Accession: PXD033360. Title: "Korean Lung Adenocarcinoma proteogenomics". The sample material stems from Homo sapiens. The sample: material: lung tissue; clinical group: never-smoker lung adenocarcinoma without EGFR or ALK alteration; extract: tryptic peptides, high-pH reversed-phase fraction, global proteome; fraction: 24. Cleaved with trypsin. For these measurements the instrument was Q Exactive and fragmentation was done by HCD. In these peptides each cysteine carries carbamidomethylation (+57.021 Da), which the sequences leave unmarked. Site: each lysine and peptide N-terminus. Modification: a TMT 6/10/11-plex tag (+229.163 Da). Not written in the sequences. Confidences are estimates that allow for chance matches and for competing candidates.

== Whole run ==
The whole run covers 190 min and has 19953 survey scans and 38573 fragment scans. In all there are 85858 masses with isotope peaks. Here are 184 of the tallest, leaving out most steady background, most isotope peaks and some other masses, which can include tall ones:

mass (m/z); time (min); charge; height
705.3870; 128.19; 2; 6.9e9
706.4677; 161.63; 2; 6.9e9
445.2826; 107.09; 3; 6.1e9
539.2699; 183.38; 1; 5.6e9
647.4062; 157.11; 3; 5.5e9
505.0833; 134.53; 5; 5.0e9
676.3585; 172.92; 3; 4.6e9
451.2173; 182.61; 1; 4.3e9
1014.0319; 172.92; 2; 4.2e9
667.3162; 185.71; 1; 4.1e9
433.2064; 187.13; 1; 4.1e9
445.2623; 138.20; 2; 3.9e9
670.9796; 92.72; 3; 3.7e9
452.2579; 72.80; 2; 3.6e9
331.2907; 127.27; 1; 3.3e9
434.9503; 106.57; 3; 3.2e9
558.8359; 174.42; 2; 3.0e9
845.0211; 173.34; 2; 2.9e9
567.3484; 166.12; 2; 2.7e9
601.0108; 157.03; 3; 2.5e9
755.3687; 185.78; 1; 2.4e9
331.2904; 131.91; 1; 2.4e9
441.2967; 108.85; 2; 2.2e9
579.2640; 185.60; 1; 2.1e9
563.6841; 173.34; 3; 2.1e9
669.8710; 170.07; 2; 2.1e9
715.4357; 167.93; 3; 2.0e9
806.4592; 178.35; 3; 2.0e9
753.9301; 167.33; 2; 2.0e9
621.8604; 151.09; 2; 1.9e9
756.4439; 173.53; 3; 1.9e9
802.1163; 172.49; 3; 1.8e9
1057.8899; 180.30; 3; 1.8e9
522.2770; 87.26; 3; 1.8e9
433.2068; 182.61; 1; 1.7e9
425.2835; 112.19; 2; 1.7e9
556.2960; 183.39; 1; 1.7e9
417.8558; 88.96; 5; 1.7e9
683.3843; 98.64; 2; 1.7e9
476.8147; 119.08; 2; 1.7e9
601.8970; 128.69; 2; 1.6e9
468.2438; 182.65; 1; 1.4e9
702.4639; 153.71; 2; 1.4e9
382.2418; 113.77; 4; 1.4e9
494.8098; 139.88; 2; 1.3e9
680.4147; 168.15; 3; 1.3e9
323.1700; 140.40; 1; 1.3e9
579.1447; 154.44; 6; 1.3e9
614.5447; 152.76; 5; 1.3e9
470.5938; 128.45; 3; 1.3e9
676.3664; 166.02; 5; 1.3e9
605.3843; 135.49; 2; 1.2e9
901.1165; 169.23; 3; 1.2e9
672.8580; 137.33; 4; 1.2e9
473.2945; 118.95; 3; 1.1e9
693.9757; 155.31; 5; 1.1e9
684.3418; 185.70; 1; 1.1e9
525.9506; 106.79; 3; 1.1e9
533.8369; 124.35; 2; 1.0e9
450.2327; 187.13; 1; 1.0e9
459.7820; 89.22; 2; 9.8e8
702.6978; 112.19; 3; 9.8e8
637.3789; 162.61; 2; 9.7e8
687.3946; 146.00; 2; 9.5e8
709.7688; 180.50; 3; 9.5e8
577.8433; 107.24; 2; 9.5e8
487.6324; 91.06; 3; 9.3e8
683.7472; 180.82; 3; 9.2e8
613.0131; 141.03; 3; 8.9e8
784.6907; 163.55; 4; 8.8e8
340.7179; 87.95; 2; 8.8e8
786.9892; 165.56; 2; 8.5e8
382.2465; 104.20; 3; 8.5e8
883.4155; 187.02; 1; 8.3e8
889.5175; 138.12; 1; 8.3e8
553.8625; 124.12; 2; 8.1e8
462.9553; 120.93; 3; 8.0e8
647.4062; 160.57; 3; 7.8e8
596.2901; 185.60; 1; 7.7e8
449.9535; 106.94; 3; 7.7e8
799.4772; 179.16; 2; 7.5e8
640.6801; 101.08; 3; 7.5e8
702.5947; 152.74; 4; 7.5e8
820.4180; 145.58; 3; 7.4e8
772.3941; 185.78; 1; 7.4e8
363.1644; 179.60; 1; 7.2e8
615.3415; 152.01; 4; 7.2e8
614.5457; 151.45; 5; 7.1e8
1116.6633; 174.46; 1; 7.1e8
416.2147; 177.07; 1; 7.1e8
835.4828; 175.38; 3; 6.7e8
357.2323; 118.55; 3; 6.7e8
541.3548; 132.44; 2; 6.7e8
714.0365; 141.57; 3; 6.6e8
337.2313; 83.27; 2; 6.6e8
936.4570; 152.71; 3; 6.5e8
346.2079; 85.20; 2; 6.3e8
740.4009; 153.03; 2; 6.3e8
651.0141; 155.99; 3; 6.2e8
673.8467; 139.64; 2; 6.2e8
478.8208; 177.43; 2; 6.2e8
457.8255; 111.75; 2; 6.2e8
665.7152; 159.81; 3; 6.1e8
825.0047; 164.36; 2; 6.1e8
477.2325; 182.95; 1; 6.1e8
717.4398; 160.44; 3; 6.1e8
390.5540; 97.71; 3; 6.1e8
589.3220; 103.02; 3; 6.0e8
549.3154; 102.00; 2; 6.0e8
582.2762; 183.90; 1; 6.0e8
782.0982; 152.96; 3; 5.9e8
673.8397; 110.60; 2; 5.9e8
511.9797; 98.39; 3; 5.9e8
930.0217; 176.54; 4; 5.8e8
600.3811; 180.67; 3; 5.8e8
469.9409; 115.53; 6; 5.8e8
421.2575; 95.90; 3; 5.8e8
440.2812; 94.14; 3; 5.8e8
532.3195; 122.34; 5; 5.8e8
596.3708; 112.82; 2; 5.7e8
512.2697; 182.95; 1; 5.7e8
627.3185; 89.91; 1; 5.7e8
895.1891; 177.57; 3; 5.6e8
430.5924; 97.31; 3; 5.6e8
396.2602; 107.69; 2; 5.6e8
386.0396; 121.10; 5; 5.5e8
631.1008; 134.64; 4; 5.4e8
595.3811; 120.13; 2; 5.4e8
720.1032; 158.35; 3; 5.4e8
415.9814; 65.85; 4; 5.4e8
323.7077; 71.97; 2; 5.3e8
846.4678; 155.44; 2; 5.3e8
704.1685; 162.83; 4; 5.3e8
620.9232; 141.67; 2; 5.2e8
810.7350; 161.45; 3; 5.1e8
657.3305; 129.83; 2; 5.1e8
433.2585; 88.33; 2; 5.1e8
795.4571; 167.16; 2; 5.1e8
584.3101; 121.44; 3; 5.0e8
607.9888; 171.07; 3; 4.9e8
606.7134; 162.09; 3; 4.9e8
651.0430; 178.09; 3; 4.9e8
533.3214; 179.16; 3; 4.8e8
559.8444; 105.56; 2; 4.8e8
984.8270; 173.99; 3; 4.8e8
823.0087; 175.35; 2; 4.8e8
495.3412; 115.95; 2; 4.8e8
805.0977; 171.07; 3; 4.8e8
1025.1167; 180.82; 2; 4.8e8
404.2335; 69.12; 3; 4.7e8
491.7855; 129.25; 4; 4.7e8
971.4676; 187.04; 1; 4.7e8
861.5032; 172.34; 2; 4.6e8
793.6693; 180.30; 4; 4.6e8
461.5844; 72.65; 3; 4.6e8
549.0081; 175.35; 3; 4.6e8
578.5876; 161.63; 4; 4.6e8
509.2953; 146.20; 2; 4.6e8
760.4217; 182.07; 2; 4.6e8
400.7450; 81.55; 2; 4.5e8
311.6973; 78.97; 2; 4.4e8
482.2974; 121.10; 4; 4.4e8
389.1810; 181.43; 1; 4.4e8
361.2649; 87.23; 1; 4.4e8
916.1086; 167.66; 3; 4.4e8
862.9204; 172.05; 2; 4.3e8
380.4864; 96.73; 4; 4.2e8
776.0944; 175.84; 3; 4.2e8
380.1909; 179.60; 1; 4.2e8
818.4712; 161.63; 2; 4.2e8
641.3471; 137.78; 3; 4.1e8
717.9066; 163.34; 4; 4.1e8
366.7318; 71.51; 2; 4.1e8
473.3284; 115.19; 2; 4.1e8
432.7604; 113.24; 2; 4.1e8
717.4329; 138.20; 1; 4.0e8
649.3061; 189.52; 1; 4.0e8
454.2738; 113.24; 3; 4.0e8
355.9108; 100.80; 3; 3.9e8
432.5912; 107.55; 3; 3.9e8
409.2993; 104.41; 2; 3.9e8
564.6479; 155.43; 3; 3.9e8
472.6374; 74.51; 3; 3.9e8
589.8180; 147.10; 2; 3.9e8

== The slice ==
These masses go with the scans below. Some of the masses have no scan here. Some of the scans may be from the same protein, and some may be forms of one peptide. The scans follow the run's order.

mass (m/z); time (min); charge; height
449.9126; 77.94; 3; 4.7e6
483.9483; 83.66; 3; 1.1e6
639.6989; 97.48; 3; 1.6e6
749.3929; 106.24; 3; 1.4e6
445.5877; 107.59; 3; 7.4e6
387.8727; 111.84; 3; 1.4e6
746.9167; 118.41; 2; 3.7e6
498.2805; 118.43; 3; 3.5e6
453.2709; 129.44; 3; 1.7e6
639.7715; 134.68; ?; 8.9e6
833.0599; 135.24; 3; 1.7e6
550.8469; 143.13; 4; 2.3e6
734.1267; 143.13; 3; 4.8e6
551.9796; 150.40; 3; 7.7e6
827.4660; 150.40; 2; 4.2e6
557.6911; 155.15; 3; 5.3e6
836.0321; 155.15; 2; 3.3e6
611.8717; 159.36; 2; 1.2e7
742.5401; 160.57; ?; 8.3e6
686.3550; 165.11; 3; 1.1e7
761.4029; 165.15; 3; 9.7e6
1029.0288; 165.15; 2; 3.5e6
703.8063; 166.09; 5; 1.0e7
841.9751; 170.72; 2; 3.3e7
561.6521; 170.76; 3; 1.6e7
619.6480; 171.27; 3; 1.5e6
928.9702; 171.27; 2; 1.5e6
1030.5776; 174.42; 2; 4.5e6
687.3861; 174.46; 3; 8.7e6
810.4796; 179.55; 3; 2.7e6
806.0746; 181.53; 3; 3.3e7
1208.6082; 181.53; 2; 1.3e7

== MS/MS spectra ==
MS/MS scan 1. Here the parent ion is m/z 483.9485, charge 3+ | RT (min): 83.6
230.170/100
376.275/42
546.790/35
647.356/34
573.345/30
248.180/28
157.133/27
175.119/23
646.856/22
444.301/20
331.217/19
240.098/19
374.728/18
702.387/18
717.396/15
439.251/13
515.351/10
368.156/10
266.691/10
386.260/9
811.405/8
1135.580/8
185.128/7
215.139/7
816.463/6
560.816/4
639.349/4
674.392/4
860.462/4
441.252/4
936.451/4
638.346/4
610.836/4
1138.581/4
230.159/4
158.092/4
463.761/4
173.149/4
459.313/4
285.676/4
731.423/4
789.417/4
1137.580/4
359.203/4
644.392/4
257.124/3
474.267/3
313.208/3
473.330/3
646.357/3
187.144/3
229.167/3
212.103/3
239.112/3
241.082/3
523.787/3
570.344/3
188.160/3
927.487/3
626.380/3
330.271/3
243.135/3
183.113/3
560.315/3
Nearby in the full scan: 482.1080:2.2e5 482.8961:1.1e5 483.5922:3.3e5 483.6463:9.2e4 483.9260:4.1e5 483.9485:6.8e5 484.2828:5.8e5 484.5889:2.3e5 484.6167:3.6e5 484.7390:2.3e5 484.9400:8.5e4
Rank 1: TIEESERK (confidence 0.99)
Peak identities:
| m/z | ion |
|---|---|
| 230.170 | intact tag |
| 266.691 | y2++ |
| 331.217 | b1 |
| 374.728 | y4++ |
| 376.275 | y1 |
| 439.251 | y5++ |
| 444.301 | b2 |
| 515.351 | y2-NH3 |
| 560.315 | y7++ |
| 573.345 | b3 |
| 644.392 | y3-NH3 |
| 674.392 | a4 |
| 702.387 | b4 |
| 731.423 | y4-NH3 |
| 789.417 | b5 |
| 860.462 | y5-NH3 |

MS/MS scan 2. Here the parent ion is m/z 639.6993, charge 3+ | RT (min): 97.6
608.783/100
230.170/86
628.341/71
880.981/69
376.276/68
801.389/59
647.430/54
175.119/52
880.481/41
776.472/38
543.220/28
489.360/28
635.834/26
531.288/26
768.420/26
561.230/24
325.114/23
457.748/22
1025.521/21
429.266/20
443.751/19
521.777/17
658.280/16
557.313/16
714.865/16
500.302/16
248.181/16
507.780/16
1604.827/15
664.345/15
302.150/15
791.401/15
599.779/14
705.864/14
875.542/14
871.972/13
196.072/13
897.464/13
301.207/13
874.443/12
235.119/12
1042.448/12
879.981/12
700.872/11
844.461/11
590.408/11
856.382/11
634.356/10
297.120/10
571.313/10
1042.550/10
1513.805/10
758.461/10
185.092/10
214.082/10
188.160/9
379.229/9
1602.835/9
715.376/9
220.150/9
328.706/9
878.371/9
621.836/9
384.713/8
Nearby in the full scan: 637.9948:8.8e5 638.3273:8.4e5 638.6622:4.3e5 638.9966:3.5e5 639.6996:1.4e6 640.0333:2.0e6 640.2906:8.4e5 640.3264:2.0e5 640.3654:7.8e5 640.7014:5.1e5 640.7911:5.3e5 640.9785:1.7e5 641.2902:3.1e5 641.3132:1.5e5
Rank 1: AQAREEQVEGTIK (confidence 0.99)
Peak identities:
| m/z | ion |
|---|---|
| 230.170 | intact tag |
| 301.207 | b1 |
| 328.706 | b4++ |
| 376.276 | y1 |
| 384.713 | b5-NH3++ |
| 429.266 | b2 |
| 457.748 | b6++ |
| 489.360 | y2 |
| 500.302 | b3 |
| 521.777 | b7++ |
| 571.313 | b8++ |
| 590.408 | y3 |
| 635.834 | b9++ |
| 647.430 | y4 |
| 664.345 | b10++ |
| 705.864 | b11-H2O++ |
| 714.865 | b11++ |
| 758.461 | y5-H2O |
| 768.420 | b5-NH3 |
| 776.472 | y5 |
| 875.542 | y6 |
| 897.464 | b6-NH3 |
| 1025.521 | b7-NH3 |
| 1042.550 | b7 |

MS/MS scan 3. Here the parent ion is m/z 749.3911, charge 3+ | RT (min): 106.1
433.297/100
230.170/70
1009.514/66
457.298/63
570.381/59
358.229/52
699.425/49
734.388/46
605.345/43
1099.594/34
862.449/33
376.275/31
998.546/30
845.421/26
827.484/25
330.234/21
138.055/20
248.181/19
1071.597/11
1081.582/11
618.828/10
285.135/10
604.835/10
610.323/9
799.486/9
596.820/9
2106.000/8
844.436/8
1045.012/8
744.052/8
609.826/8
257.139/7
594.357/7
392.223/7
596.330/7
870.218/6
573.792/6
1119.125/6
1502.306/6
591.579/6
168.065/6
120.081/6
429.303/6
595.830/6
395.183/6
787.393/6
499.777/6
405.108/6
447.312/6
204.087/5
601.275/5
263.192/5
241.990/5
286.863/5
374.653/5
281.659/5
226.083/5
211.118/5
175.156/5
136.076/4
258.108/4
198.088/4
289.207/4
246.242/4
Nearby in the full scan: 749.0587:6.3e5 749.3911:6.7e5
Rank 1: QVIEQNGTHFQEGDGK selected as M+1 (confidence 0.99)
Peak identities:
| m/z | ion |
|---|---|
| 120.081 | Imm-F |
| 230.170 | intact tag |
| 257.139 | internal HF-CO |
| 258.108 | internal EQ |
| 285.135 | internal HF |
| 330.234 | a1 |
| 358.229 | b1 |
| 376.275 | y1 |
| 429.303 | a2 |
| 433.297 | y2 |
| 457.298 | b2 |
| 570.381 | b3 |
| 573.792 | y8++ |
| 605.345 | y4 |
| 609.826 | b9-H2O++ |
| 610.323 | b9-NH3++ |
| 618.828 | b9++ |
| 699.425 | b4 |
| 734.388 | y5 |
| 799.486 | a5 |
| 827.484 | b5 |
| 844.436 | y6-H2O |
| 845.421 | y6-NH3 |
| 862.449 | y6 |
| 998.546 | b7 |
| 1009.514 | y7 |
| 1071.597 | a8 |
| 1081.582 | b8-H2O |
| 1099.594 | b8 |

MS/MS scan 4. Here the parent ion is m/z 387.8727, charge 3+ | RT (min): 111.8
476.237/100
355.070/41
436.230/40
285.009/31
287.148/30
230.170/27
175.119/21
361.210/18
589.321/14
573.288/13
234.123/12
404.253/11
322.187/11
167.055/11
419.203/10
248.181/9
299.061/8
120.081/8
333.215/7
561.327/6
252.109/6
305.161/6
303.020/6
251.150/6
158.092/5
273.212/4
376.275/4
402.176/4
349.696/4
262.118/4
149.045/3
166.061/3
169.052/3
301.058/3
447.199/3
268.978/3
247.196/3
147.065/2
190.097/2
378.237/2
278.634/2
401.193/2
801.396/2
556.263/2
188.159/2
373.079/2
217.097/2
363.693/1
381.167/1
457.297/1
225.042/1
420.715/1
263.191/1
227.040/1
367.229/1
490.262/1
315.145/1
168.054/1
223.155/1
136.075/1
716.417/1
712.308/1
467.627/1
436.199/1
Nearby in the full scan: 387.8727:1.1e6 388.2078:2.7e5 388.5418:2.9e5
Rank 1: MDLHNFR (confidence 0.99)
Peak identities:
| m/z | ion |
|---|---|
| 120.081 | Imm-F |
| 158.092 | y1-NH3 |
| 175.119 | y1 |
| 223.155 | internal LH-CO |
| 230.170 | intact tag |
| 234.123 | internal NF-CO |
| 251.150 | internal LH |
| 252.109 | internal HN |
| 262.118 | internal NF |
| 278.634 | y4-NH3++ |
| 287.148 | y4++ |
| 305.161 | y2-NH3 |
| 322.187 | y2 |
| 333.215 | a1 |
| 361.210 | b1 |
| 363.693 | b4++ |
| 419.203 | y3-NH3 |
| 420.715 | b5++ |
| 436.230 | y3 |
| 476.237 | b2 |
| 556.263 | y4-NH3 |
| 561.327 | a3 |
| 573.288 | y4 |
| 589.321 | b3 |
| 801.396 | y6 |

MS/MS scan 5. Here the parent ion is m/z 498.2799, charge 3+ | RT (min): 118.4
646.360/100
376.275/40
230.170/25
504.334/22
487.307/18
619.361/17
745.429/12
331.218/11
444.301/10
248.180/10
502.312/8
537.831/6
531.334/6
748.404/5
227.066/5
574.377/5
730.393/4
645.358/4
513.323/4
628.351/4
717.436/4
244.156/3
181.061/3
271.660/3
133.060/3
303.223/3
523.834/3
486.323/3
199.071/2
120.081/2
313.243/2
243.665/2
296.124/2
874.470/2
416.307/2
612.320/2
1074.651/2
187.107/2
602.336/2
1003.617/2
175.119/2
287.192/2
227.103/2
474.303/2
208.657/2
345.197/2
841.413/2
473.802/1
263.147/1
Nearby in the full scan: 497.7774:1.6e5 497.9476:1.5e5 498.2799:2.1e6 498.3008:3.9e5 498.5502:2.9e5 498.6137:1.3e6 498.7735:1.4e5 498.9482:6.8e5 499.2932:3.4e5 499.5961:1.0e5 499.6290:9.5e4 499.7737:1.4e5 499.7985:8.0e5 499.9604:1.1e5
Rank 1: TLSDVEDQK (confidence 0.99)
Peak identities:
| m/z | ion |
|---|---|
| 230.170 | intact tag |
| 244.156 | y2-NH3++ |
| 303.223 | a1 |
| 331.218 | b1 |
| 376.275 | y1 |
| 416.307 | a2 |
| 444.301 | b2 |
| 486.323 | y2-H2O |
| 487.307 | y2-NH3 |
| 504.334 | y2 |
| 513.323 | b3-H2O |
| 531.334 | b3 |
| 602.336 | y3-NH3 |
| 619.361 | y3 |
| 628.351 | b4-H2O |
| 646.360 | b4 |
| 717.436 | a5 |
| 730.393 | y4-H2O |
| 745.429 | b5 |
| 748.404 | y4 |
| 874.470 | b6 |

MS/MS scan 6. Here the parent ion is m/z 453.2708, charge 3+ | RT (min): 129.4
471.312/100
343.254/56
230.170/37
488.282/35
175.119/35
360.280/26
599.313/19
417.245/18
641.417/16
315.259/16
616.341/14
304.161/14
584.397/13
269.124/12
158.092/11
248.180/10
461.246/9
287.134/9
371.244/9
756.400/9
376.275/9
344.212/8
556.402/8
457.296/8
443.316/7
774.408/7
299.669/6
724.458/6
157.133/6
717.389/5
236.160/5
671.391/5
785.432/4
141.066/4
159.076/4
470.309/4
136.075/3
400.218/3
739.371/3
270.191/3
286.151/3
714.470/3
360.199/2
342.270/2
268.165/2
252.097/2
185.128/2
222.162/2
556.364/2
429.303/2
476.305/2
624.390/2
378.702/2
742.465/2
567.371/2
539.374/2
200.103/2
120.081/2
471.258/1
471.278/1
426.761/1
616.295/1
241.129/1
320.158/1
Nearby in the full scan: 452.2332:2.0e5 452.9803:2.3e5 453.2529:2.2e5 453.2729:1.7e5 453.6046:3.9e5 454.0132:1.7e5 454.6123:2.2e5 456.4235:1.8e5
Rank 1: IQIGTQAIER (confidence 0.99)
Peak identities:
| m/z | ion |
|---|---|
| 141.066 | internal GT-H2O |
| 157.133 | internal AI-CO |
| 158.092 | y1-NH3 |
| 159.076 | internal GT |
| 175.119 | y1 |
| 185.128 | internal AI |
| 200.103 | internal QA |
| 230.170 | intact tag |
| 286.151 | y2-H2O |
| 287.134 | y2-NH3 |
| 299.669 | y5-H2O++ |
| 304.161 | y2 |
| 315.259 | a1 |
| 343.254 | b1 |
| 378.702 | y7-H2O++ |
| 400.218 | y3-NH3 |
| 417.245 | y3 |
| 443.316 | a2 |
| 471.258 | y4-NH3 |
| 471.312 | b2 |
| 488.282 | y4 |
| 556.402 | a3 |
| 567.371 | b3-NH3 |
| 584.397 | b3 |
| 599.313 | y5-NH3 |
| 616.341 | y5 |
| 624.390 | b4-NH3 |
| 641.417 | b4 |
| 714.470 | a5 |
| 717.389 | y6 |
| 724.458 | b5-H2O |
| 742.465 | b5 |
| 756.400 | y7-H2O |
| 774.408 | y7 |

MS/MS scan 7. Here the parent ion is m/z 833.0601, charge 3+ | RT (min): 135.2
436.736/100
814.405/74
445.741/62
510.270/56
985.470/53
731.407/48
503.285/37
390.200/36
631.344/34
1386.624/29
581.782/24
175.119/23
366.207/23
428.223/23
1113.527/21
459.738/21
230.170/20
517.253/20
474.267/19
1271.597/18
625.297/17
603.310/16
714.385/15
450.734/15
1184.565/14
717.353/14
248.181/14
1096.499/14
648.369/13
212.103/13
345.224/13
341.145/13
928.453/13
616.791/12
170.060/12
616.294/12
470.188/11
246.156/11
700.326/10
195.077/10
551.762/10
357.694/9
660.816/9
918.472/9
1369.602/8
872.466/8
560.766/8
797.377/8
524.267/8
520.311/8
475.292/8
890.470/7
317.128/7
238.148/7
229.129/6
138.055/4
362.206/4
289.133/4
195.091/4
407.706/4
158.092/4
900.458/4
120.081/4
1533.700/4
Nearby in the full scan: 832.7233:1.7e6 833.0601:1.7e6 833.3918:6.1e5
Rank 1: CIQM[Oxidation]WFDSAQGNPNEEVAR (confidence 0.90)
Peak identities:
| m/z | ion |
|---|---|
| 120.081 | Imm-F |
| 158.092 | y1-NH3 |
| 175.119 | y1 |
| 212.103 | internal NP |
| 229.129 | y2-NH3 |
| 230.170 | intact tag |
| 246.156 | y2 |
| 341.145 | internal PNE |
| 345.224 | y3 |
| 362.206 | a1 |
| 390.200 | b1 |
| 407.706 | y7++ |
| 470.188 | internal PNEE |
| 474.267 | y4 |
| 475.292 | a2 |
| 503.285 | b2 |
| 603.310 | y5 |
| 631.344 | b3 |
| 700.326 | y6-NH3 |
| 714.385 | b4-CH4SO |
| 717.353 | y6 |
| 797.377 | y7-NH3 |
| 814.405 | y7 |
| 900.458 | b5-CH4SO |
| 928.453 | y8 |
| 985.470 | y9 |
| 1096.499 | y10-NH3 |
| 1113.527 | y10 |
| 1184.565 | y11 |
| 1271.597 | y12 |
| 1369.602 | y13-NH3 |
| 1386.624 | y13 |
| 1533.700 | y14 |

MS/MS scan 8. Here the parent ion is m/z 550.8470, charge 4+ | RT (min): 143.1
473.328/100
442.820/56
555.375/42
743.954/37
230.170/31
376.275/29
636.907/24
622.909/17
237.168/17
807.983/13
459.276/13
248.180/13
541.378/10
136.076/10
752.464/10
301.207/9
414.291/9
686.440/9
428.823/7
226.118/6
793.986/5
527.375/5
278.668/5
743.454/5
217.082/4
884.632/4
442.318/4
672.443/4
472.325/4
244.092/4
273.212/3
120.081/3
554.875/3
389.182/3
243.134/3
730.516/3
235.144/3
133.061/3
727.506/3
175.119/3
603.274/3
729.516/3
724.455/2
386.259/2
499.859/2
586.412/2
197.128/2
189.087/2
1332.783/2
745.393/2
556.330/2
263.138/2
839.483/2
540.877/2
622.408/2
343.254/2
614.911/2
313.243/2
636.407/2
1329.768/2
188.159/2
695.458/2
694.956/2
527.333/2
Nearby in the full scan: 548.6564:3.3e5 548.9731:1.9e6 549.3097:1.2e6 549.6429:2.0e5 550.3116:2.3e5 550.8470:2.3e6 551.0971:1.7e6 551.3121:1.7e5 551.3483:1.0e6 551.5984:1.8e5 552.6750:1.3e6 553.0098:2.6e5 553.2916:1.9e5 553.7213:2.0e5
Rank 1: AIIKPQYVDQIPK (confidence 0.99)
Peak identities:
| m/z | ion |
|---|---|
| 136.076 | Imm-Y |
| 226.118 | internal PQ |
| 230.170 | intact tag |
| 235.144 | internal YV-CO |
| 237.168 | y2++ |
| 244.092 | internal DQ |
| 263.138 | internal YV |
| 273.212 | a1 |
| 301.207 | b1 |
| 376.275 | y1 |
| 389.182 | internal PQY |
| 414.291 | b2 |
| 442.820 | b4++ |
| 473.328 | y2 |
| 527.375 | b3 |
| 555.375 | b6++ |
| 586.412 | y3 |
| 603.274 | internal PQYVD |
| 636.907 | b7++ |
| 686.440 | b8++ |
| 743.954 | b9++ |
| 807.983 | b10++ |
| 884.632 | b4 |

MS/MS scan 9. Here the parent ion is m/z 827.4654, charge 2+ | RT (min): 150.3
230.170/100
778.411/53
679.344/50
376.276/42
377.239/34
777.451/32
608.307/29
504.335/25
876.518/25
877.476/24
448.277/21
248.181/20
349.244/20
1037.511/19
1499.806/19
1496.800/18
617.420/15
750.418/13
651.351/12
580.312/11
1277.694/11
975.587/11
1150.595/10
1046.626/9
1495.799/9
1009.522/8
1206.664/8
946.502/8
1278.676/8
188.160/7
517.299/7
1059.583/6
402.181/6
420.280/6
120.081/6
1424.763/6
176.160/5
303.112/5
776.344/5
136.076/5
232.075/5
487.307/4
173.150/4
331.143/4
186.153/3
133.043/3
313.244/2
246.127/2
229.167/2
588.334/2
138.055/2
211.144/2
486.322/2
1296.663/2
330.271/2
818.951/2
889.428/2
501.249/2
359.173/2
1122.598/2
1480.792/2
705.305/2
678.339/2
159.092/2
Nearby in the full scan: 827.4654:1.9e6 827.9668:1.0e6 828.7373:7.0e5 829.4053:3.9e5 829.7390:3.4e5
Rank 1: FACAVVCIQK (confidence 0.99)
Peak identities:
| m/z | ion |
|---|---|
| 120.081 | Imm-F |
| 133.043 | Imm-C(cam) |
| 230.170 | intact tag |
| 232.075 | internal AC |
| 303.112 | internal ACA |
| 331.143 | internal CAV |
| 349.244 | a1 |
| 359.173 | internal VVC |
| 376.276 | y1 |
| 377.239 | b1 |
| 402.181 | internal CIQ |
| 420.280 | a2 |
| 448.277 | b2 |
| 486.322 | y2-H2O |
| 487.307 | y2-NH3 |
| 501.249 | internal VCIQ |
| 504.335 | y2 |
| 580.312 | a3 |
| 608.307 | b3 |
| 617.420 | y3 |
| 651.351 | a4 |
| 679.344 | b4 |
| 750.418 | a5 |
| 777.451 | y4 |
| 778.411 | b5 |
| 818.951 | precursor-NH3++ |
| 876.518 | y5 |
| 877.476 | b6 |
| 975.587 | y6 |
| 1009.522 | a7 |
| 1037.511 | b7 |
| 1046.626 | y7 |
| 1122.598 | a8 |
| 1150.595 | b8 |
| 1206.664 | y8 |
| 1277.694 | y9 |

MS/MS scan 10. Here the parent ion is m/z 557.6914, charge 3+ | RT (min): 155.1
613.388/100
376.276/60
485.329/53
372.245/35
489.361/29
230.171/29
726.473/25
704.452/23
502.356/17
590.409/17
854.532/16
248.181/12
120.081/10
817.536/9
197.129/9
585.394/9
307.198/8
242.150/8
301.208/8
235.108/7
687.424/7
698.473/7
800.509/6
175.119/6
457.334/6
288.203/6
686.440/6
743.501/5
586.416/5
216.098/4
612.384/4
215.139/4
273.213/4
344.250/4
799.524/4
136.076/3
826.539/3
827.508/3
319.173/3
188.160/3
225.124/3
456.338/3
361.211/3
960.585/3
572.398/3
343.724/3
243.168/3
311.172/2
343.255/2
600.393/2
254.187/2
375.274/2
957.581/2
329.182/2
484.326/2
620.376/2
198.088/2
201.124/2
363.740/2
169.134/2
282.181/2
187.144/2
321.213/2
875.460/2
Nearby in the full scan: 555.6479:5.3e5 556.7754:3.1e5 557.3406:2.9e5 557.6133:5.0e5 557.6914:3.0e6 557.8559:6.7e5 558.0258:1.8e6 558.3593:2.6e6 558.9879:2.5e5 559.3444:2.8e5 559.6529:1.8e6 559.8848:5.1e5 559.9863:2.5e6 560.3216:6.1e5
Rank 1: AALQLQLNTIK (confidence 0.99)
Peak identities:
| m/z | ion |
|---|---|
| 187.144 | internal TI-CO |
| 197.129 | internal TI-H2O |
| 198.088 | internal NT-H2O |
| 215.139 | internal TI |
| 216.098 | internal NT |
| 230.171 | intact tag |
| 242.150 | internal LQ |
| 273.213 | a1 |
| 301.208 | b1 |
| 311.172 | internal LNT-H2O |
| 329.182 | internal LNT |
| 343.724 | y4-H2O++ |
| 344.250 | a2 |
| 372.245 | b2 |
| 376.276 | y1 |
| 457.334 | a3 |
| 485.329 | b3 |
| 489.361 | y2 |
| 572.398 | y3-H2O |
| 585.394 | a4 |
| 590.409 | y3 |
| 613.388 | b4 |
| 686.440 | y4-H2O |
| 687.424 | y4-NH3 |
| 704.452 | y4 |
| 726.473 | b5 |
| 799.524 | y5-H2O |
| 800.509 | y5-NH3 |
| 817.536 | y5 |
| 826.539 | a6 |
| 854.532 | b6 |

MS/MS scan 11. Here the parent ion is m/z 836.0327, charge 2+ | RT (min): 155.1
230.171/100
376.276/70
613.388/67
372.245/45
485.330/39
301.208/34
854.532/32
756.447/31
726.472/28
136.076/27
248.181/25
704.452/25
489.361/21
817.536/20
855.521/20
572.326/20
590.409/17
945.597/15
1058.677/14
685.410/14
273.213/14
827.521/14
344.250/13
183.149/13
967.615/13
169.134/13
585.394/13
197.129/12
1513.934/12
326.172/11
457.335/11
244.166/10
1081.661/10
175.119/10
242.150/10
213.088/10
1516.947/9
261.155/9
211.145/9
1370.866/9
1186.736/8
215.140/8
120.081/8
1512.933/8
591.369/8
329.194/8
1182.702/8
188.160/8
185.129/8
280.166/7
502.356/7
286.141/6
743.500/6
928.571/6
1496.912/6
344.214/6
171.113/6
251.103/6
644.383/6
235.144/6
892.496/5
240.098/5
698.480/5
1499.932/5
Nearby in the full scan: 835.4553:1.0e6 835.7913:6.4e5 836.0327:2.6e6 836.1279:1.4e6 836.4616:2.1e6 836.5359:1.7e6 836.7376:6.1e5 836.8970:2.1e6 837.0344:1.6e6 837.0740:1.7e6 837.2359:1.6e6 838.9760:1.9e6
The same neutral mass as scan 10, in a different charge state and at about the same time. The peaks in common include scan 10's b4, b5, b6, y1, y2, y3, y4 and y5.
Rank 1: AALQLQLNTIK (confidence 0.99)
Peak identities:
| m/z | ion |
|---|---|
| 185.129 | internal AL |
| 197.129 | internal TI-H2O |
| 215.140 | internal TI |
| 230.171 | intact tag |
| 242.150 | internal LQ |
| 273.213 | a1 |
| 301.208 | b1 |
| 344.250 | a2 |
| 372.245 | b2 |
| 376.276 | y1 |
| 457.335 | a3 |
| 485.330 | b3 |
| 489.361 | y2 |
| 585.394 | a4 |
| 590.409 | y3 |
| 613.388 | b4 |
| 698.480 | a5 |
| 704.452 | y4 |
| 726.472 | b5 |
| 817.536 | y5 |
| 827.521 | precursor-NH3++ |
| 854.532 | b6 |
| 928.571 | y6-NH3 |
| 945.597 | y6 |
| 967.615 | b7 |
| 1058.677 | y7 |
| 1081.661 | b8 |
| 1182.702 | b9 |
| 1186.736 | y8 |
| 1370.866 | y10 |

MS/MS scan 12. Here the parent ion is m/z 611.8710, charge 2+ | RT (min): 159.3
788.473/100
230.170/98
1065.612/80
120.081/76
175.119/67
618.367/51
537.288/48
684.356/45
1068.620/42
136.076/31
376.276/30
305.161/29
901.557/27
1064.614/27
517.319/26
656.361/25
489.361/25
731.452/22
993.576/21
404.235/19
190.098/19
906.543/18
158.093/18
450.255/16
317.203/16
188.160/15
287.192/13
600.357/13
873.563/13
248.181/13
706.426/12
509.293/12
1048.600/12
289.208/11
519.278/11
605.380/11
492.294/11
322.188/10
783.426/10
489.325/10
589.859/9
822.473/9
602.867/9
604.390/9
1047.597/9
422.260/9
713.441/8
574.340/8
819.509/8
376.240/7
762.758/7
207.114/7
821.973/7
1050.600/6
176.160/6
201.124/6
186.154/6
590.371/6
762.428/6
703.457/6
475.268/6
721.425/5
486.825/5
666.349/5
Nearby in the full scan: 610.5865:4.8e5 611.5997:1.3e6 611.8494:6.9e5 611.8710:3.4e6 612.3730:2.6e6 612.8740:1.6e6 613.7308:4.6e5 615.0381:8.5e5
Rank 1: SSLTLGLFR (confidence 0.99)
Peak identities:
| m/z | ion |
|---|---|
| 120.081 | Imm-F |
| 158.093 | y1-NH3 |
| 175.119 | y1 |
| 201.124 | internal SL |
| 230.170 | intact tag |
| 289.208 | a1 |
| 305.161 | y2-NH3 |
| 317.203 | b1 |
| 322.188 | y2 |
| 376.240 | a2 |
| 404.235 | b2 |
| 475.268 | y4-NH3 |
| 489.325 | a3 |
| 492.294 | y4 |
| 517.319 | b3 |
| 590.371 | a4 |
| 600.357 | b4-H2O |
| 602.867 | precursor-H2O++ |
| 605.380 | y5 |
| 618.367 | b4 |
| 703.457 | a5 |
| 706.426 | y6 |
| 713.441 | b5-H2O |
| 731.452 | b5 |
| 788.473 | b6 |
| 819.509 | y7 |
| 873.563 | a7 |
| 901.557 | b7 |
| 906.543 | y8 |

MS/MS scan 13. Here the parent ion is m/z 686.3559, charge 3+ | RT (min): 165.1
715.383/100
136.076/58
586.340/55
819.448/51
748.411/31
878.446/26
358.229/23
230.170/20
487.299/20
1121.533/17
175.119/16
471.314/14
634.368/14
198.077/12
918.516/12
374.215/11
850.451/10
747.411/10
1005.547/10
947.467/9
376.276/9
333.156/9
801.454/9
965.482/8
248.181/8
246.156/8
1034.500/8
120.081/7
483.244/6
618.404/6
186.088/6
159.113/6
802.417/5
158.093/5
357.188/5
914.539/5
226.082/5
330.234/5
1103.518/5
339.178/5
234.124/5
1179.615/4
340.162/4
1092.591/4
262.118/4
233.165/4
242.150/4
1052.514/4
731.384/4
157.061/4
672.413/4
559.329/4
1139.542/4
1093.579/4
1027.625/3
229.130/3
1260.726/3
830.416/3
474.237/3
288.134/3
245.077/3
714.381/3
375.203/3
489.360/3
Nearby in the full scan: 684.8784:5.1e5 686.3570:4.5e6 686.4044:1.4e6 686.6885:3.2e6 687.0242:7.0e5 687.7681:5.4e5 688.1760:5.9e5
Rank 1: QLDEYSSSVANFLQAR (confidence 0.99)
Peak identities:
| m/z | ion |
|---|---|
| 120.081 | Imm-F |
| 136.076 | Imm-Y |
| 158.093 | y1-NH3 |
| 175.119 | y1 |
| 186.088 | internal AN |
| 229.130 | y2-NH3 |
| 230.170 | intact tag |
| 234.124 | internal NF-CO |
| 242.150 | internal LQ |
| 245.077 | internal DE |
| 246.156 | y2 |
| 262.118 | internal NF |
| 330.234 | a1 |
| 333.156 | internal ANF |
| 357.188 | y3-NH3 |
| 358.229 | b1 |
| 374.215 | y3 |
| 375.203 | internal NFL |
| 471.314 | b2 |
| 487.299 | y4 |
| 586.340 | b3 |
| 634.368 | y5 |
| 715.383 | b4 |
| 731.384 | y6-NH3 |
| 748.411 | y6 |
| 802.417 | y7-NH3 |
| 819.448 | y7 |
| 850.451 | a5 |
| 878.446 | b5 |
| 918.516 | y8 |
| 947.467 | b6-H2O |
| 965.482 | b6 |
| 1005.547 | y9 |
| 1034.500 | b7-H2O |
| 1052.514 | b7 |
| 1092.591 | y10 |
| 1121.533 | b8-H2O |
| 1139.542 | b8 |
| 1179.615 | y11 |

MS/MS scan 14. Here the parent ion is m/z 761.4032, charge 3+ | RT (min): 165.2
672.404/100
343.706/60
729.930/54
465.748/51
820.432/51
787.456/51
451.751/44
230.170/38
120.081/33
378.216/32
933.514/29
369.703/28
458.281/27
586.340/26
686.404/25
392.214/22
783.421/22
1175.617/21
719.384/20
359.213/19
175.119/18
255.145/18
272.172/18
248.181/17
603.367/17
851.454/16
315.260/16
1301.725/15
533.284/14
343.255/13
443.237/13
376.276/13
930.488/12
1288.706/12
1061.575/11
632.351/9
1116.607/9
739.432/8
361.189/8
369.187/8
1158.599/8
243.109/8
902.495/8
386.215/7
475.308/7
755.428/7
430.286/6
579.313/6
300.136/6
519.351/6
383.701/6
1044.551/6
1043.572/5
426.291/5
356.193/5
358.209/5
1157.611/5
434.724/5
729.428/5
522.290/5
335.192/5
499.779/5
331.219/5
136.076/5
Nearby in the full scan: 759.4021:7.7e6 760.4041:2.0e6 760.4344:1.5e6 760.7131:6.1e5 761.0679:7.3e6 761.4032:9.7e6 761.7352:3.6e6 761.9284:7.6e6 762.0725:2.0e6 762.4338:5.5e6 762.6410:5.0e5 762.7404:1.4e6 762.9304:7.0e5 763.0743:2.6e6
Rank 1: EVQM[Oxidation]NFLNQLTSVFNPR (confidence 0.90)
Peak identities:
| m/z | ion |
|---|---|
| 120.081 | Imm-F |
| 175.119 | y1 |
| 230.170 | intact tag |
| 255.145 | y2-NH3 |
| 272.172 | y2 |
| 331.219 | a1 |
| 356.193 | internal LNQ |
| 359.213 | b1 |
| 361.189 | internal VFN |
| 369.187 | y3-NH3 |
| 386.215 | y3 |
| 430.286 | a2 |
| 458.281 | b2 |
| 522.290 | y9-H2O++ |
| 533.284 | y4 |
| 579.313 | y10-H2O++ |
| 586.340 | b3 |
| 632.351 | y5 |
| 719.384 | y6 |
| 783.421 | b5-CH4SO |
| 820.432 | y7 |
| 930.488 | b6-CH4SO |
| 933.514 | y8 |
| 1043.572 | y9-H2O |
| 1044.551 | y9-NH3 |
| 1061.575 | y9 |
| 1157.611 | y10-H2O |
| 1158.599 | y10-NH3 |
| 1175.617 | y10 |
| 1288.706 | y11 |

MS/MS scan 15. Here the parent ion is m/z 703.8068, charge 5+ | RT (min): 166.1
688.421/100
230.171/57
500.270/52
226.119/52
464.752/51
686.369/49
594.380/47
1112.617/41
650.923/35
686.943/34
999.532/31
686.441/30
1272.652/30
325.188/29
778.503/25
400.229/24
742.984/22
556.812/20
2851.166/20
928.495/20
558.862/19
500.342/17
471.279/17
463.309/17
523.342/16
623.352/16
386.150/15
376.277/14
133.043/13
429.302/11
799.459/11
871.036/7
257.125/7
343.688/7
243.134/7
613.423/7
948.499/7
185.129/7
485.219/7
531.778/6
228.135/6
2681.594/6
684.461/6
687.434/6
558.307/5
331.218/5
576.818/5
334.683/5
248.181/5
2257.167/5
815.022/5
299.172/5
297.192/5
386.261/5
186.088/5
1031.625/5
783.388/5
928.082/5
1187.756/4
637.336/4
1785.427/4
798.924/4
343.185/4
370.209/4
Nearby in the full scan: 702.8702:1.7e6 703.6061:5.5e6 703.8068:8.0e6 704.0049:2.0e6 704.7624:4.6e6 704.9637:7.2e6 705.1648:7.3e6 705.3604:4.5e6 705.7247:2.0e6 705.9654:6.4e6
Rank 1: M[Oxidation]SASQLEALCPQVINAALALAAKPQSK selected as M+1 (confidence 0.80) or M[Oxidation]SASQLEALCPQVIN[Deamidated]AALALAAKPQSK (confidence 0.05) or none of these (confidence 0.15)
Deamidation and a 13C precursor both add about 1 Da.
Peak identities, assuming the first:
| m/z | ion |
|---|---|
| 133.043 | Imm-C(cam) |
| 230.171 | intact tag |
| 257.125 | internal NAA |
| 299.172 | internal INA |
| 325.188 | internal PQV |
| 370.209 | internal INAA |
| 376.277 | y1 |
| 386.150 | internal CPQ |
| 463.309 | y2 |
| 471.279 | b3-CH4SO |
| 485.219 | internal CPQV |
| 500.342 | internal AAK |
| 523.342 | y5++ |
| 558.307 | b4-CH4SO |
| 558.862 | y6++ |
| 594.380 | y7++ |
| 613.423 | internal LAAK |
| 623.352 | internal PQVINA |
| 650.923 | y8++ |
| 686.369 | b5-CH4SO |
| 686.441 | y9++ |
| 686.943 | y9++ iso1 |
| 688.421 | y4 |
| 742.984 | y10++ |
| 778.503 | y11++ |
| 799.459 | b6-CH4SO |
| 871.036 | y13++ |
| 928.495 | b7-CH4SO |
| 999.532 | b8-CH4SO |
| 1112.617 | b9-CH4SO |
| 1187.756 | y7 |
| 1272.652 | b10-CH4SO |

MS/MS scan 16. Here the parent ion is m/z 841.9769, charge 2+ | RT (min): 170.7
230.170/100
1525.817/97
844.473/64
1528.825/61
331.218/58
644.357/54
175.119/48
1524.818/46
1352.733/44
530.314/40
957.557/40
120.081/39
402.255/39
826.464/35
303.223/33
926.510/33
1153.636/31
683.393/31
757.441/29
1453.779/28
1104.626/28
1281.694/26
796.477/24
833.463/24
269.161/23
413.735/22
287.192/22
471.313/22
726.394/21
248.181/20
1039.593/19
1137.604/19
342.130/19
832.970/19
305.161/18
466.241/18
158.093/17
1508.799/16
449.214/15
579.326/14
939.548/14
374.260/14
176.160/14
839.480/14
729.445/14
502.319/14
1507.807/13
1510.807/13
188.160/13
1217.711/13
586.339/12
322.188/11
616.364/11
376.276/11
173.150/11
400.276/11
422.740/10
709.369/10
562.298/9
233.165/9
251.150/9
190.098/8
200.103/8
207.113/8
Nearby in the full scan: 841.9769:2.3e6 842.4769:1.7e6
Rank 1: TAQNLSIFLGSFR (confidence 0.99)
Peak identities:
| m/z | ion |
|---|---|
| 120.081 | Imm-F |
| 158.093 | y1-NH3 |
| 175.119 | y1 |
| 200.103 | internal AQ |
| 230.170 | intact tag |
| 303.223 | a1 |
| 305.161 | y2-NH3 |
| 322.188 | y2 |
| 331.218 | b1 |
| 374.260 | a2 |
| 402.255 | b2 |
| 449.214 | y4-NH3 |
| 466.241 | y4 |
| 502.319 | a3 |
| 530.314 | b3 |
| 562.298 | y5-NH3 |
| 579.326 | y5 |
| 616.364 | a4 |
| 644.357 | b4 |
| 709.369 | y6-NH3 |
| 726.394 | y6 |
| 729.445 | a5 |
| 757.441 | b5 |
| 826.464 | b6-H2O |
| 832.970 | precursor-H2O++ |
| 833.463 | precursor-NH3++ |
| 839.480 | y7 |
| 844.473 | b6 |
| 926.510 | y8 |
| 939.548 | b7-H2O |
| 957.557 | b7 |
| 1039.593 | y9 |
| 1104.626 | b8 |
| 1153.636 | y10 |
| 1217.711 | b9 |
| 1281.694 | y11 |
| 1352.733 | y12 |

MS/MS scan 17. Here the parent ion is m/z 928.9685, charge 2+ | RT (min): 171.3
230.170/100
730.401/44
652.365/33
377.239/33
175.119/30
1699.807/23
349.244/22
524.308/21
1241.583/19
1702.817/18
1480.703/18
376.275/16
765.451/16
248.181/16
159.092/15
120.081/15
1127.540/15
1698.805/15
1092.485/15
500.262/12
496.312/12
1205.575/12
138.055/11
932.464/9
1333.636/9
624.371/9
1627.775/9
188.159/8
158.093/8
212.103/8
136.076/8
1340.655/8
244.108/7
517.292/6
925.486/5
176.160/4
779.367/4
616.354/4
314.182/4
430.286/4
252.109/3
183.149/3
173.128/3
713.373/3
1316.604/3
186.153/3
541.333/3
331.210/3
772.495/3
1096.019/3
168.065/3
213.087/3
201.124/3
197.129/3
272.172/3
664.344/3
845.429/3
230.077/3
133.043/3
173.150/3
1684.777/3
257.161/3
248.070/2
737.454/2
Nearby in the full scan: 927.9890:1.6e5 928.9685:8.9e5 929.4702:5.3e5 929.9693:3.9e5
Rank 1: FFQLCSDNVWGVR (confidence 0.99)
Peak identities:
| m/z | ion |
|---|---|
| 120.081 | Imm-F |
| 133.043 | Imm-C(cam) |
| 158.093 | y1-NH3 |
| 159.092 | Imm-W |
| 175.119 | y1 |
| 230.077 | internal DN |
| 230.170 | intact tag |
| 244.108 | internal WG |
| 248.070 | internal CS |
| 257.161 | y2-NH3 |
| 314.182 | y3-NH3 |
| 331.210 | y3 |
| 349.244 | a1 |
| 377.239 | b1 |
| 496.312 | a2 |
| 500.262 | y4-NH3 |
| 517.292 | y4 |
| 524.308 | b2 |
| 616.354 | y5 |
| 624.371 | a3 |
| 652.365 | b3 |
| 713.373 | y6-NH3 |
| 730.401 | y6 |
| 737.454 | a4 |
| 765.451 | b4 |
| 845.429 | y7 |
| 925.486 | b5 |
| 932.464 | y8 |
| 1092.485 | y9 |
| 1127.540 | b7 |
| 1205.575 | y10 |
| 1241.583 | b8 |
| 1316.604 | y11-NH3 |
| 1333.636 | y11 |
| 1340.655 | b9 |
| 1480.703 | y12 |

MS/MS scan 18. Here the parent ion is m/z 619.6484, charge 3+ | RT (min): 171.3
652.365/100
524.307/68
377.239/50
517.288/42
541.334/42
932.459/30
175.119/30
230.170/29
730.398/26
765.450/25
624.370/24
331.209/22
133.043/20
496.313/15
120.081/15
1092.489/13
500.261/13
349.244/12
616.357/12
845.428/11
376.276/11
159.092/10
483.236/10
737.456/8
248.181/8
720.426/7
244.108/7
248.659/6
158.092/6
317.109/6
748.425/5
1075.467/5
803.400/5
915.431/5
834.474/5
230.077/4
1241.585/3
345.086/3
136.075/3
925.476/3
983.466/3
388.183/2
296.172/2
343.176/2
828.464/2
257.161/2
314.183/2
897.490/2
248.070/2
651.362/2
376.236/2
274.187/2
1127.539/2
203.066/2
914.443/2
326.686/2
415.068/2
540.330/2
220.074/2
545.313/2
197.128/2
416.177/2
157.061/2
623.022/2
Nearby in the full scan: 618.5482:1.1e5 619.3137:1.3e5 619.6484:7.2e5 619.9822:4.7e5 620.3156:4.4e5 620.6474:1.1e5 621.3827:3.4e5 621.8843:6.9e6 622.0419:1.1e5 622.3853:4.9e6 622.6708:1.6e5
The same neutral mass as scan 17, at another charge and at about the same time. Shared peaks include that scan's y1, y3, y4, y5, y6, y7, y8 and y9.
Rank 1: FFQLCSDNVWGVR (confidence 0.99)
Peak identities:
| m/z | ion |
|---|---|
| 120.081 | Imm-F |
| 133.043 | Imm-C(cam) |
| 158.092 | y1-NH3 |
| 159.092 | Imm-W |
| 175.119 | y1 |
| 203.066 | internal SD |
| 220.074 | internal CS-CO |
| 230.077 | internal DN |
| 230.170 | intact tag |
| 244.108 | internal WG |
| 248.070 | internal CS |
| 257.161 | y2-NH3 |
| 274.187 | y2 |
| 314.183 | y3-NH3 |
| 317.109 | internal SDN |
| 331.209 | y3 |
| 343.176 | internal VWG |
| 349.244 | a1 |
| 377.239 | b1 |
| 416.177 | internal SDNV |
| 496.313 | a2 |
| 500.261 | y4-NH3 |
| 517.288 | y4 |
| 524.307 | b2 |
| 616.357 | y5 |
| 624.370 | a3 |
| 652.365 | b3 |
| 730.398 | y6 |
| 737.456 | a4 |
| 748.425 | b4-NH3 |
| 765.450 | b4 |
| 845.428 | y7 |
| 897.490 | a5 |
| 914.443 | y8-H2O |
| 915.431 | y8-NH3 |
| 925.476 | b5 |
| 932.459 | y8 |
| 1075.467 | y9-NH3 |
| 1092.489 | y9 |
| 1127.539 | b7 |
| 1241.585 | b8 |

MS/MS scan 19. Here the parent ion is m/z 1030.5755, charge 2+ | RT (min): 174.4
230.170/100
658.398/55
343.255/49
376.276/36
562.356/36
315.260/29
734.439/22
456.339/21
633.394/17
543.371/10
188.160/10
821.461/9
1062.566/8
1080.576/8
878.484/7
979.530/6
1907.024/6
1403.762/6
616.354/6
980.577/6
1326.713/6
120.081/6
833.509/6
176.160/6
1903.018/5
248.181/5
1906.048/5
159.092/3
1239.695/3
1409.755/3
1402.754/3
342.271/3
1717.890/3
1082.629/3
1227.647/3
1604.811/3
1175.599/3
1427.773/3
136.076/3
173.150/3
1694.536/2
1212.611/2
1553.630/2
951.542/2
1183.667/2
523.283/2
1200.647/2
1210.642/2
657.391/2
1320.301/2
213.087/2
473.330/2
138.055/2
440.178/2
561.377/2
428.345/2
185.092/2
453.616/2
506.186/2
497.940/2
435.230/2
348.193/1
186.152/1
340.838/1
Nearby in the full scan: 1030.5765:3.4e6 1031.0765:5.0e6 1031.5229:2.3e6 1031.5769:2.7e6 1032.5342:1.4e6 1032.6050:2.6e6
Rank 1: ILSDYGTTFVTAWK (confidence 0.99)
Peak identities:
| m/z | ion |
|---|---|
| 120.081 | Imm-F |
| 136.076 | Imm-Y |
| 159.092 | Imm-W |
| 230.170 | intact tag |
| 315.260 | a1 |
| 343.255 | b1 |
| 348.193 | internal TFV |
| 376.276 | y1 |
| 428.345 | a2 |
| 456.339 | b2 |
| 543.371 | b3 |
| 562.356 | y2 |
| 633.394 | y3 |
| 658.398 | b4 |
| 734.439 | y4 |
| 821.461 | b5 |
| 833.509 | y5 |
| 878.484 | b6 |
| 951.542 | a7 |
| 979.530 | b7 |
| 980.577 | y6 |
| 1062.566 | b8-H2O |
| 1080.576 | b8 |
| 1227.647 | b9 |
| 1239.695 | y9 |
| 1326.713 | b10 |
| 1402.754 | y10 |
| 1409.755 | b11-H2O |
| 1427.773 | b11 |
| 1604.811 | y12 |
| 1717.890 | y13 |

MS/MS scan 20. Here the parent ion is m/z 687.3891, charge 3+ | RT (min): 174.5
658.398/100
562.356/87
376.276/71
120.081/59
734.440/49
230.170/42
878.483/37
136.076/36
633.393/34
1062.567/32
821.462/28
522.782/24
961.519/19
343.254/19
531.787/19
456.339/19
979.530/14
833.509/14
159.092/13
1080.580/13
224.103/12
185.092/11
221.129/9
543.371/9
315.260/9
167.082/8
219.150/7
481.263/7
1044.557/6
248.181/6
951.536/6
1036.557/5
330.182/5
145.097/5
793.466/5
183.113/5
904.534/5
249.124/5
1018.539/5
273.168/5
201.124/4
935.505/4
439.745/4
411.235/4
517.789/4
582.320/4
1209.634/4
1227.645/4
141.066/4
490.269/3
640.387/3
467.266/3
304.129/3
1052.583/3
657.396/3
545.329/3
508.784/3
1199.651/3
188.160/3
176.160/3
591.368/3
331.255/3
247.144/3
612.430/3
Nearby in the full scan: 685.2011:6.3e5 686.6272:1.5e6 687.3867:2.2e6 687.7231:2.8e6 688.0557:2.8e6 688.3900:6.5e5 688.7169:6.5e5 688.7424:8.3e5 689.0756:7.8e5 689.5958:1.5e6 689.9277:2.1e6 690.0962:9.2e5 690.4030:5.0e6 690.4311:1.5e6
Same neutral mass as scan 19, at another charge and at about the same time. The peaks in common include scan 19's b7, b8, b9, y1, y2, y3, y4 and y5.
Rank 1: ILSDYGTTFVTAWK (confidence 0.99)
Peak identities:
| m/z | ion |
|---|---|
| 120.081 | Imm-F |
| 136.076 | Imm-Y |
| 159.092 | Imm-W |
| 183.113 | internal LS-H2O |
| 201.124 | internal LS |
| 219.150 | internal FV-CO |
| 221.129 | internal TF-CO |
| 230.170 | intact tag |
| 247.144 | internal FV |
| 249.124 | internal TF |
| 273.168 | y2-NH3++ |
| 315.260 | a1 |
| 343.254 | b1 |
| 376.276 | y1 |
| 456.339 | b2 |
| 543.371 | b3 |
| 545.329 | y2-NH3 |
| 562.356 | y2 |
| 633.393 | y3 |
| 640.387 | b4-H2O |
| 658.398 | b4 |
| 734.440 | y4 |
| 793.466 | a5 |
| 821.462 | b5 |
| 833.509 | y5 |
| 878.483 | b6 |
| 951.536 | a7 |
| 961.519 | b7-H2O |
| 979.530 | b7 |
| 1052.583 | a8 |
| 1062.567 | b8-H2O |
| 1080.580 | b8 |
| 1199.651 | a9 |
| 1209.634 | b9-H2O |
| 1227.645 | b9 |

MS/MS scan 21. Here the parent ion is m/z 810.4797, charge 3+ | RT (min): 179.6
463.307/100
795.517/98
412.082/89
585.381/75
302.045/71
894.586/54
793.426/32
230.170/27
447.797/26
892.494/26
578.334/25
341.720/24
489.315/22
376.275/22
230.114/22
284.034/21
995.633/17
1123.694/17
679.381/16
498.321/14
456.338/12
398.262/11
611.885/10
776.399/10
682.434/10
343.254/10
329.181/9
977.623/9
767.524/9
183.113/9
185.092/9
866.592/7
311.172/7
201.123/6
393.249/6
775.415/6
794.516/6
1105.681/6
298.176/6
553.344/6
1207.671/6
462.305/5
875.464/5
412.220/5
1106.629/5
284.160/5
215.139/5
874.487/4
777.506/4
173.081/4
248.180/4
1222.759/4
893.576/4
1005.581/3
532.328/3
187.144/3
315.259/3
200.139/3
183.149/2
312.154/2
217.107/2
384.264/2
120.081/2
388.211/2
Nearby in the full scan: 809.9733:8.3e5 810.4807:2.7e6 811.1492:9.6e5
Rank 1: LLEPLVTQVTTLVNTN[Deamidated]SK (confidence 0.99)
Peak identities:
| m/z | ion |
|---|---|
| 183.113 | internal VT-H2O |
| 187.144 | internal TL-CO |
| 201.123 | internal VT |
| 215.139 | internal TL |
| 230.114 | internal TQ |
| 230.170 | intact tag |
| 311.172 | internal VTQ-H2O |
| 315.259 | a1 |
| 329.181 | internal VTQ |
| 343.254 | b1 |
| 376.275 | y1 |
| 388.211 | y5-H2O++ |
| 456.338 | b2 |
| 463.307 | y2 |
| 578.334 | y3 |
| 585.381 | b3 |
| 679.381 | y4 |
| 682.434 | b4 |
| 767.524 | a5 |
| 775.415 | y5-H2O |
| 776.399 | y5-NH3 |
| 777.506 | b5-H2O |
| 793.426 | y5 |
| 795.517 | b5 |
| 866.592 | a6 |
| 875.464 | y6-NH3 |
| 892.494 | y6 |
| 894.586 | b6 |
| 977.623 | b7-H2O |
| 995.633 | b7 |
| 1005.581 | y7 |
| 1105.681 | b8-H2O |
| 1106.629 | y8 |
| 1123.694 | b8 |
| 1207.671 | y9 |
| 1222.759 | b9 |

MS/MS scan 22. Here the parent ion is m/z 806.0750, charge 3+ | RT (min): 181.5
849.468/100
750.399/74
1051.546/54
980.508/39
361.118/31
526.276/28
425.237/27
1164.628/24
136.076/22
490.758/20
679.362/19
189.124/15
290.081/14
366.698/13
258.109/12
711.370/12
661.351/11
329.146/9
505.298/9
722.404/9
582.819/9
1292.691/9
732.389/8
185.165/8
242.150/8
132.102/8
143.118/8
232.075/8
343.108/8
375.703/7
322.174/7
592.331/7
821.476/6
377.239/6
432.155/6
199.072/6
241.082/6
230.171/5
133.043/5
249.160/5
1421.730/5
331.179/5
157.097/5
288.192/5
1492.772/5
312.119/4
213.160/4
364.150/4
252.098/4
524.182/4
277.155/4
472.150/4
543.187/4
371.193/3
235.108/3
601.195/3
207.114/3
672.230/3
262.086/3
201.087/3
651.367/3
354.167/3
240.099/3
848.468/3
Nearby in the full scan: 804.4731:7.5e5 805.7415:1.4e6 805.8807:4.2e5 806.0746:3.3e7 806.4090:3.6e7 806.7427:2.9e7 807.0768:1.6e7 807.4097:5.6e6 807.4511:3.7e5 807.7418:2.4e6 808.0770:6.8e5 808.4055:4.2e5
Rank 1: FQSSAVMALQEACEAYLVGL (confidence 0.99)
Peak identities:
| m/z | ion |
|---|---|
| 132.102 | y1 |
| 133.043 | Imm-C(cam) |
| 136.076 | Imm-Y |
| 157.097 | internal VG |
| 185.165 | internal LV-CO |
| 189.124 | y2 |
| 201.087 | internal EA |
| 207.114 | internal AY-CO |
| 213.160 | internal LV |
| 230.171 | intact tag |
| 232.075 | internal AC |
| 235.108 | internal AY |
| 240.099 | internal QE-H2O |
| 242.150 | internal LQ |
| 249.160 | internal YL-CO |
| 258.109 | internal QE |
| 262.086 | internal CE-CO |
| 277.155 | internal YL |
| 288.192 | y3 |
| 290.081 | internal CE |
| 329.146 | internal QEA |
| 343.108 | internal EAC-H2O |
| 361.118 | internal EAC |
| 364.150 | internal EAY |
| 371.193 | internal LQE |
| 377.239 | b1 |
| 432.155 | internal ACEA |
| 505.298 | b2 |
| 524.182 | internal CEAY |
| 592.331 | b3 |
| 651.367 | a4 |
| 661.351 | b4-H2O |
| 679.362 | b4 |
| 722.404 | a5 |
| 732.389 | b5-H2O |
| 750.399 | b5 |
| 821.476 | a6 |
| 849.468 | b6 |
| 980.508 | b7 |
| 1051.546 | b8 |
| 1164.628 | b9 |
| 1292.691 | b10 |
| 1421.730 | b11 |
| 1492.772 | b12 |

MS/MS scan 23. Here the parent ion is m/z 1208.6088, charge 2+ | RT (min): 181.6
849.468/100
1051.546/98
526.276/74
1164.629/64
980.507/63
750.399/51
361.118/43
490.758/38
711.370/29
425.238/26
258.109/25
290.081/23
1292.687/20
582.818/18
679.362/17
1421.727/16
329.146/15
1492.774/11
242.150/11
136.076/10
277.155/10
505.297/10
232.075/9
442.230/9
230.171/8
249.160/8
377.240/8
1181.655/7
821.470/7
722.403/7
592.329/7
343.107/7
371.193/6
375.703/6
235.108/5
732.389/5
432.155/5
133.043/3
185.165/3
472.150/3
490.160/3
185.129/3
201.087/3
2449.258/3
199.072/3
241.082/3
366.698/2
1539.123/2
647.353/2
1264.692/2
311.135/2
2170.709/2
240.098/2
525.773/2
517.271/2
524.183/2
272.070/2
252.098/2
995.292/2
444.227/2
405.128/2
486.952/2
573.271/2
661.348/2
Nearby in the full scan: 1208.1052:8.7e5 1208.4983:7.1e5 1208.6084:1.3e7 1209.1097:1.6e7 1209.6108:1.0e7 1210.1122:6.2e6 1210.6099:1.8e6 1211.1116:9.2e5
The same neutral mass as scan 22, at another charge and at about the same time. Shared peaks include scan 22's b5, b6, b7, b8, b9, b10, b11 and b12.
Rank 1: FQSSAVMALQEACEAYLVGL (confidence 0.99)
Peak identities:
| m/z | ion |
|---|---|
| 133.043 | Imm-C(cam) |
| 136.076 | Imm-Y |
| 185.129 | internal AL |
| 201.087 | internal EA |
| 230.171 | intact tag |
| 232.075 | internal AC |
| 235.108 | internal AY |
| 240.098 | internal QE-H2O |
| 242.150 | internal LQ |
| 249.160 | internal YL-CO |
| 258.109 | internal QE |
| 272.070 | internal CE-H2O |
| 277.155 | internal YL |
| 290.081 | internal CE |
| 311.135 | internal QEA-H2O |
| 329.146 | internal QEA |
| 343.107 | internal EAC-H2O |
| 361.118 | internal EAC |
| 371.193 | internal LQE |
| 377.240 | b1 |
| 432.155 | internal ACEA |
| 442.230 | internal ALQE |
| 444.227 | internal MALQ |
| 490.160 | internal EACE |
| 505.297 | b2 |
| 524.183 | internal CEAY |
| 592.329 | b3 |
| 661.348 | b4-H2O |
| 679.362 | b4 |
| 722.403 | a5 |
| 732.389 | b5-H2O |
| 750.399 | b5 |
| 821.470 | a6 |
| 849.468 | b6 |
| 980.507 | b7 |
| 1051.546 | b8 |
| 1164.629 | b9 |
| 1264.692 | a10 |
| 1292.687 | b10 |
| 1421.727 | b11 |
| 1492.774 | b12 |

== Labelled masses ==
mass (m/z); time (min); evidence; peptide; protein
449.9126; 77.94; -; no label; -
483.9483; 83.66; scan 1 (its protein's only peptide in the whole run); TIEESERK; ATP11C (rests on one peptide)
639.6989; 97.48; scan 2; AQAREEQVEGTIK; DST
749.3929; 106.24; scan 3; QVIEQNGTHFQEGDGK selected as M+1; DST
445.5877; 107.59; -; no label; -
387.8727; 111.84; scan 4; MDLHNFR; DIAPH1
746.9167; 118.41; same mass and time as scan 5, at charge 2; TLSDVEDQK; UBR4
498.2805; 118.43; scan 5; TLSDVEDQK; UBR4
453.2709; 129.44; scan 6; IQIGTQAIER; UBR4
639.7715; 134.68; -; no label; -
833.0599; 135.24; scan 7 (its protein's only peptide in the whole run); CIQM[Oxidation]WFDSAQGNPNEEVAR; FOLR2 (rests on one peptide)
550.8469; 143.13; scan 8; AIIKPQYVDQIPK; ABCE1
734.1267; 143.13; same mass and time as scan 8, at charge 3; AIIKPQYVDQIPK; ABCE1
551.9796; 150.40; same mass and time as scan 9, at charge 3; FACAVVCIQK; ABCE1
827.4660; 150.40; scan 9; FACAVVCIQK; ABCE1
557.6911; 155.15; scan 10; AALQLQLNTIK; DST
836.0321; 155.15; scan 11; AALQLQLNTIK; DST
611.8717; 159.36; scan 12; SSLTLGLFR; ABCC1
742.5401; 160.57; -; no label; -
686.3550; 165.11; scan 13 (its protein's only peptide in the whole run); QLDEYSSSVANFLQAR; SLC27A4 (rests on one peptide)
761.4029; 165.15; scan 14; EVQM[Oxidation]NFLNQLTSVFNPR; UBR4
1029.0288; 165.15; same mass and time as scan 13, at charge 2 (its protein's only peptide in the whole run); QLDEYSSSVANFLQAR; SLC27A4 (rests on one peptide)
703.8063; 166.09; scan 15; M[Oxidation]SASQLEALCPQVINAALALAAKPQSK selected as M+1 (uncertain); CTNNA1
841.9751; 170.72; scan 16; TAQNLSIFLGSFR; DIAPH1
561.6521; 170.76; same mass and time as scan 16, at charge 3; TAQNLSIFLGSFR; DIAPH1
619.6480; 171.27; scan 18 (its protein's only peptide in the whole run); FFQLCSDNVWGVR; PPP4R1 (rests on one peptide)
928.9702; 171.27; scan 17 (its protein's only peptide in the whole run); FFQLCSDNVWGVR; PPP4R1 (rests on one peptide)
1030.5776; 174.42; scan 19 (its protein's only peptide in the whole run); ILSDYGTTFVTAWK; AVL9 (rests on one peptide)
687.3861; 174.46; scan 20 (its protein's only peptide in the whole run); ILSDYGTTFVTAWK; AVL9 (rests on one peptide)
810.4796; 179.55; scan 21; LLEPLVTQVTTLVNTN[Deamidated]SK; CTNNA1
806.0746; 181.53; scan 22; FQSSAVMALQEACEAYLVGL; H3C1
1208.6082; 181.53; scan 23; FQSSAVMALQEACEAYLVGL; H3C1

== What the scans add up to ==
- Scans 2, 3, 10 and 11: 3 peptides of Dystonin (DST, Q03001). These scans cover residues 3802-3817, 4923-4933 and 5269-5281 of its 7570 residues.
- Scans 4 and 16: 2 peptides of Protein diaphanous homolog 1 (DIAPH1, O60610). These scans cover residues 856-868 and 1136-1142 of its 1272 residues.
- Scans 5, 6 and 14: 3 peptides of E3 ubiquitin-protein ligase UBR4 (UBR4, Q5T4S7). These scans cover residues 166-174, 188-204 and 2354-2363 of its 5183 residues.
- Scans 8 and 9: 2 peptides of ATP-binding cassette sub-family E member 1 (ABCE1, P61221). These scans cover residues 166-178 and 225-234 of its 599 residues.
- Scans 15 and 21: 2 peptides of Catenin alpha-1 (CTNNA1, P35221). These scans cover residues 28-45 and 452-478 of its 906 residues.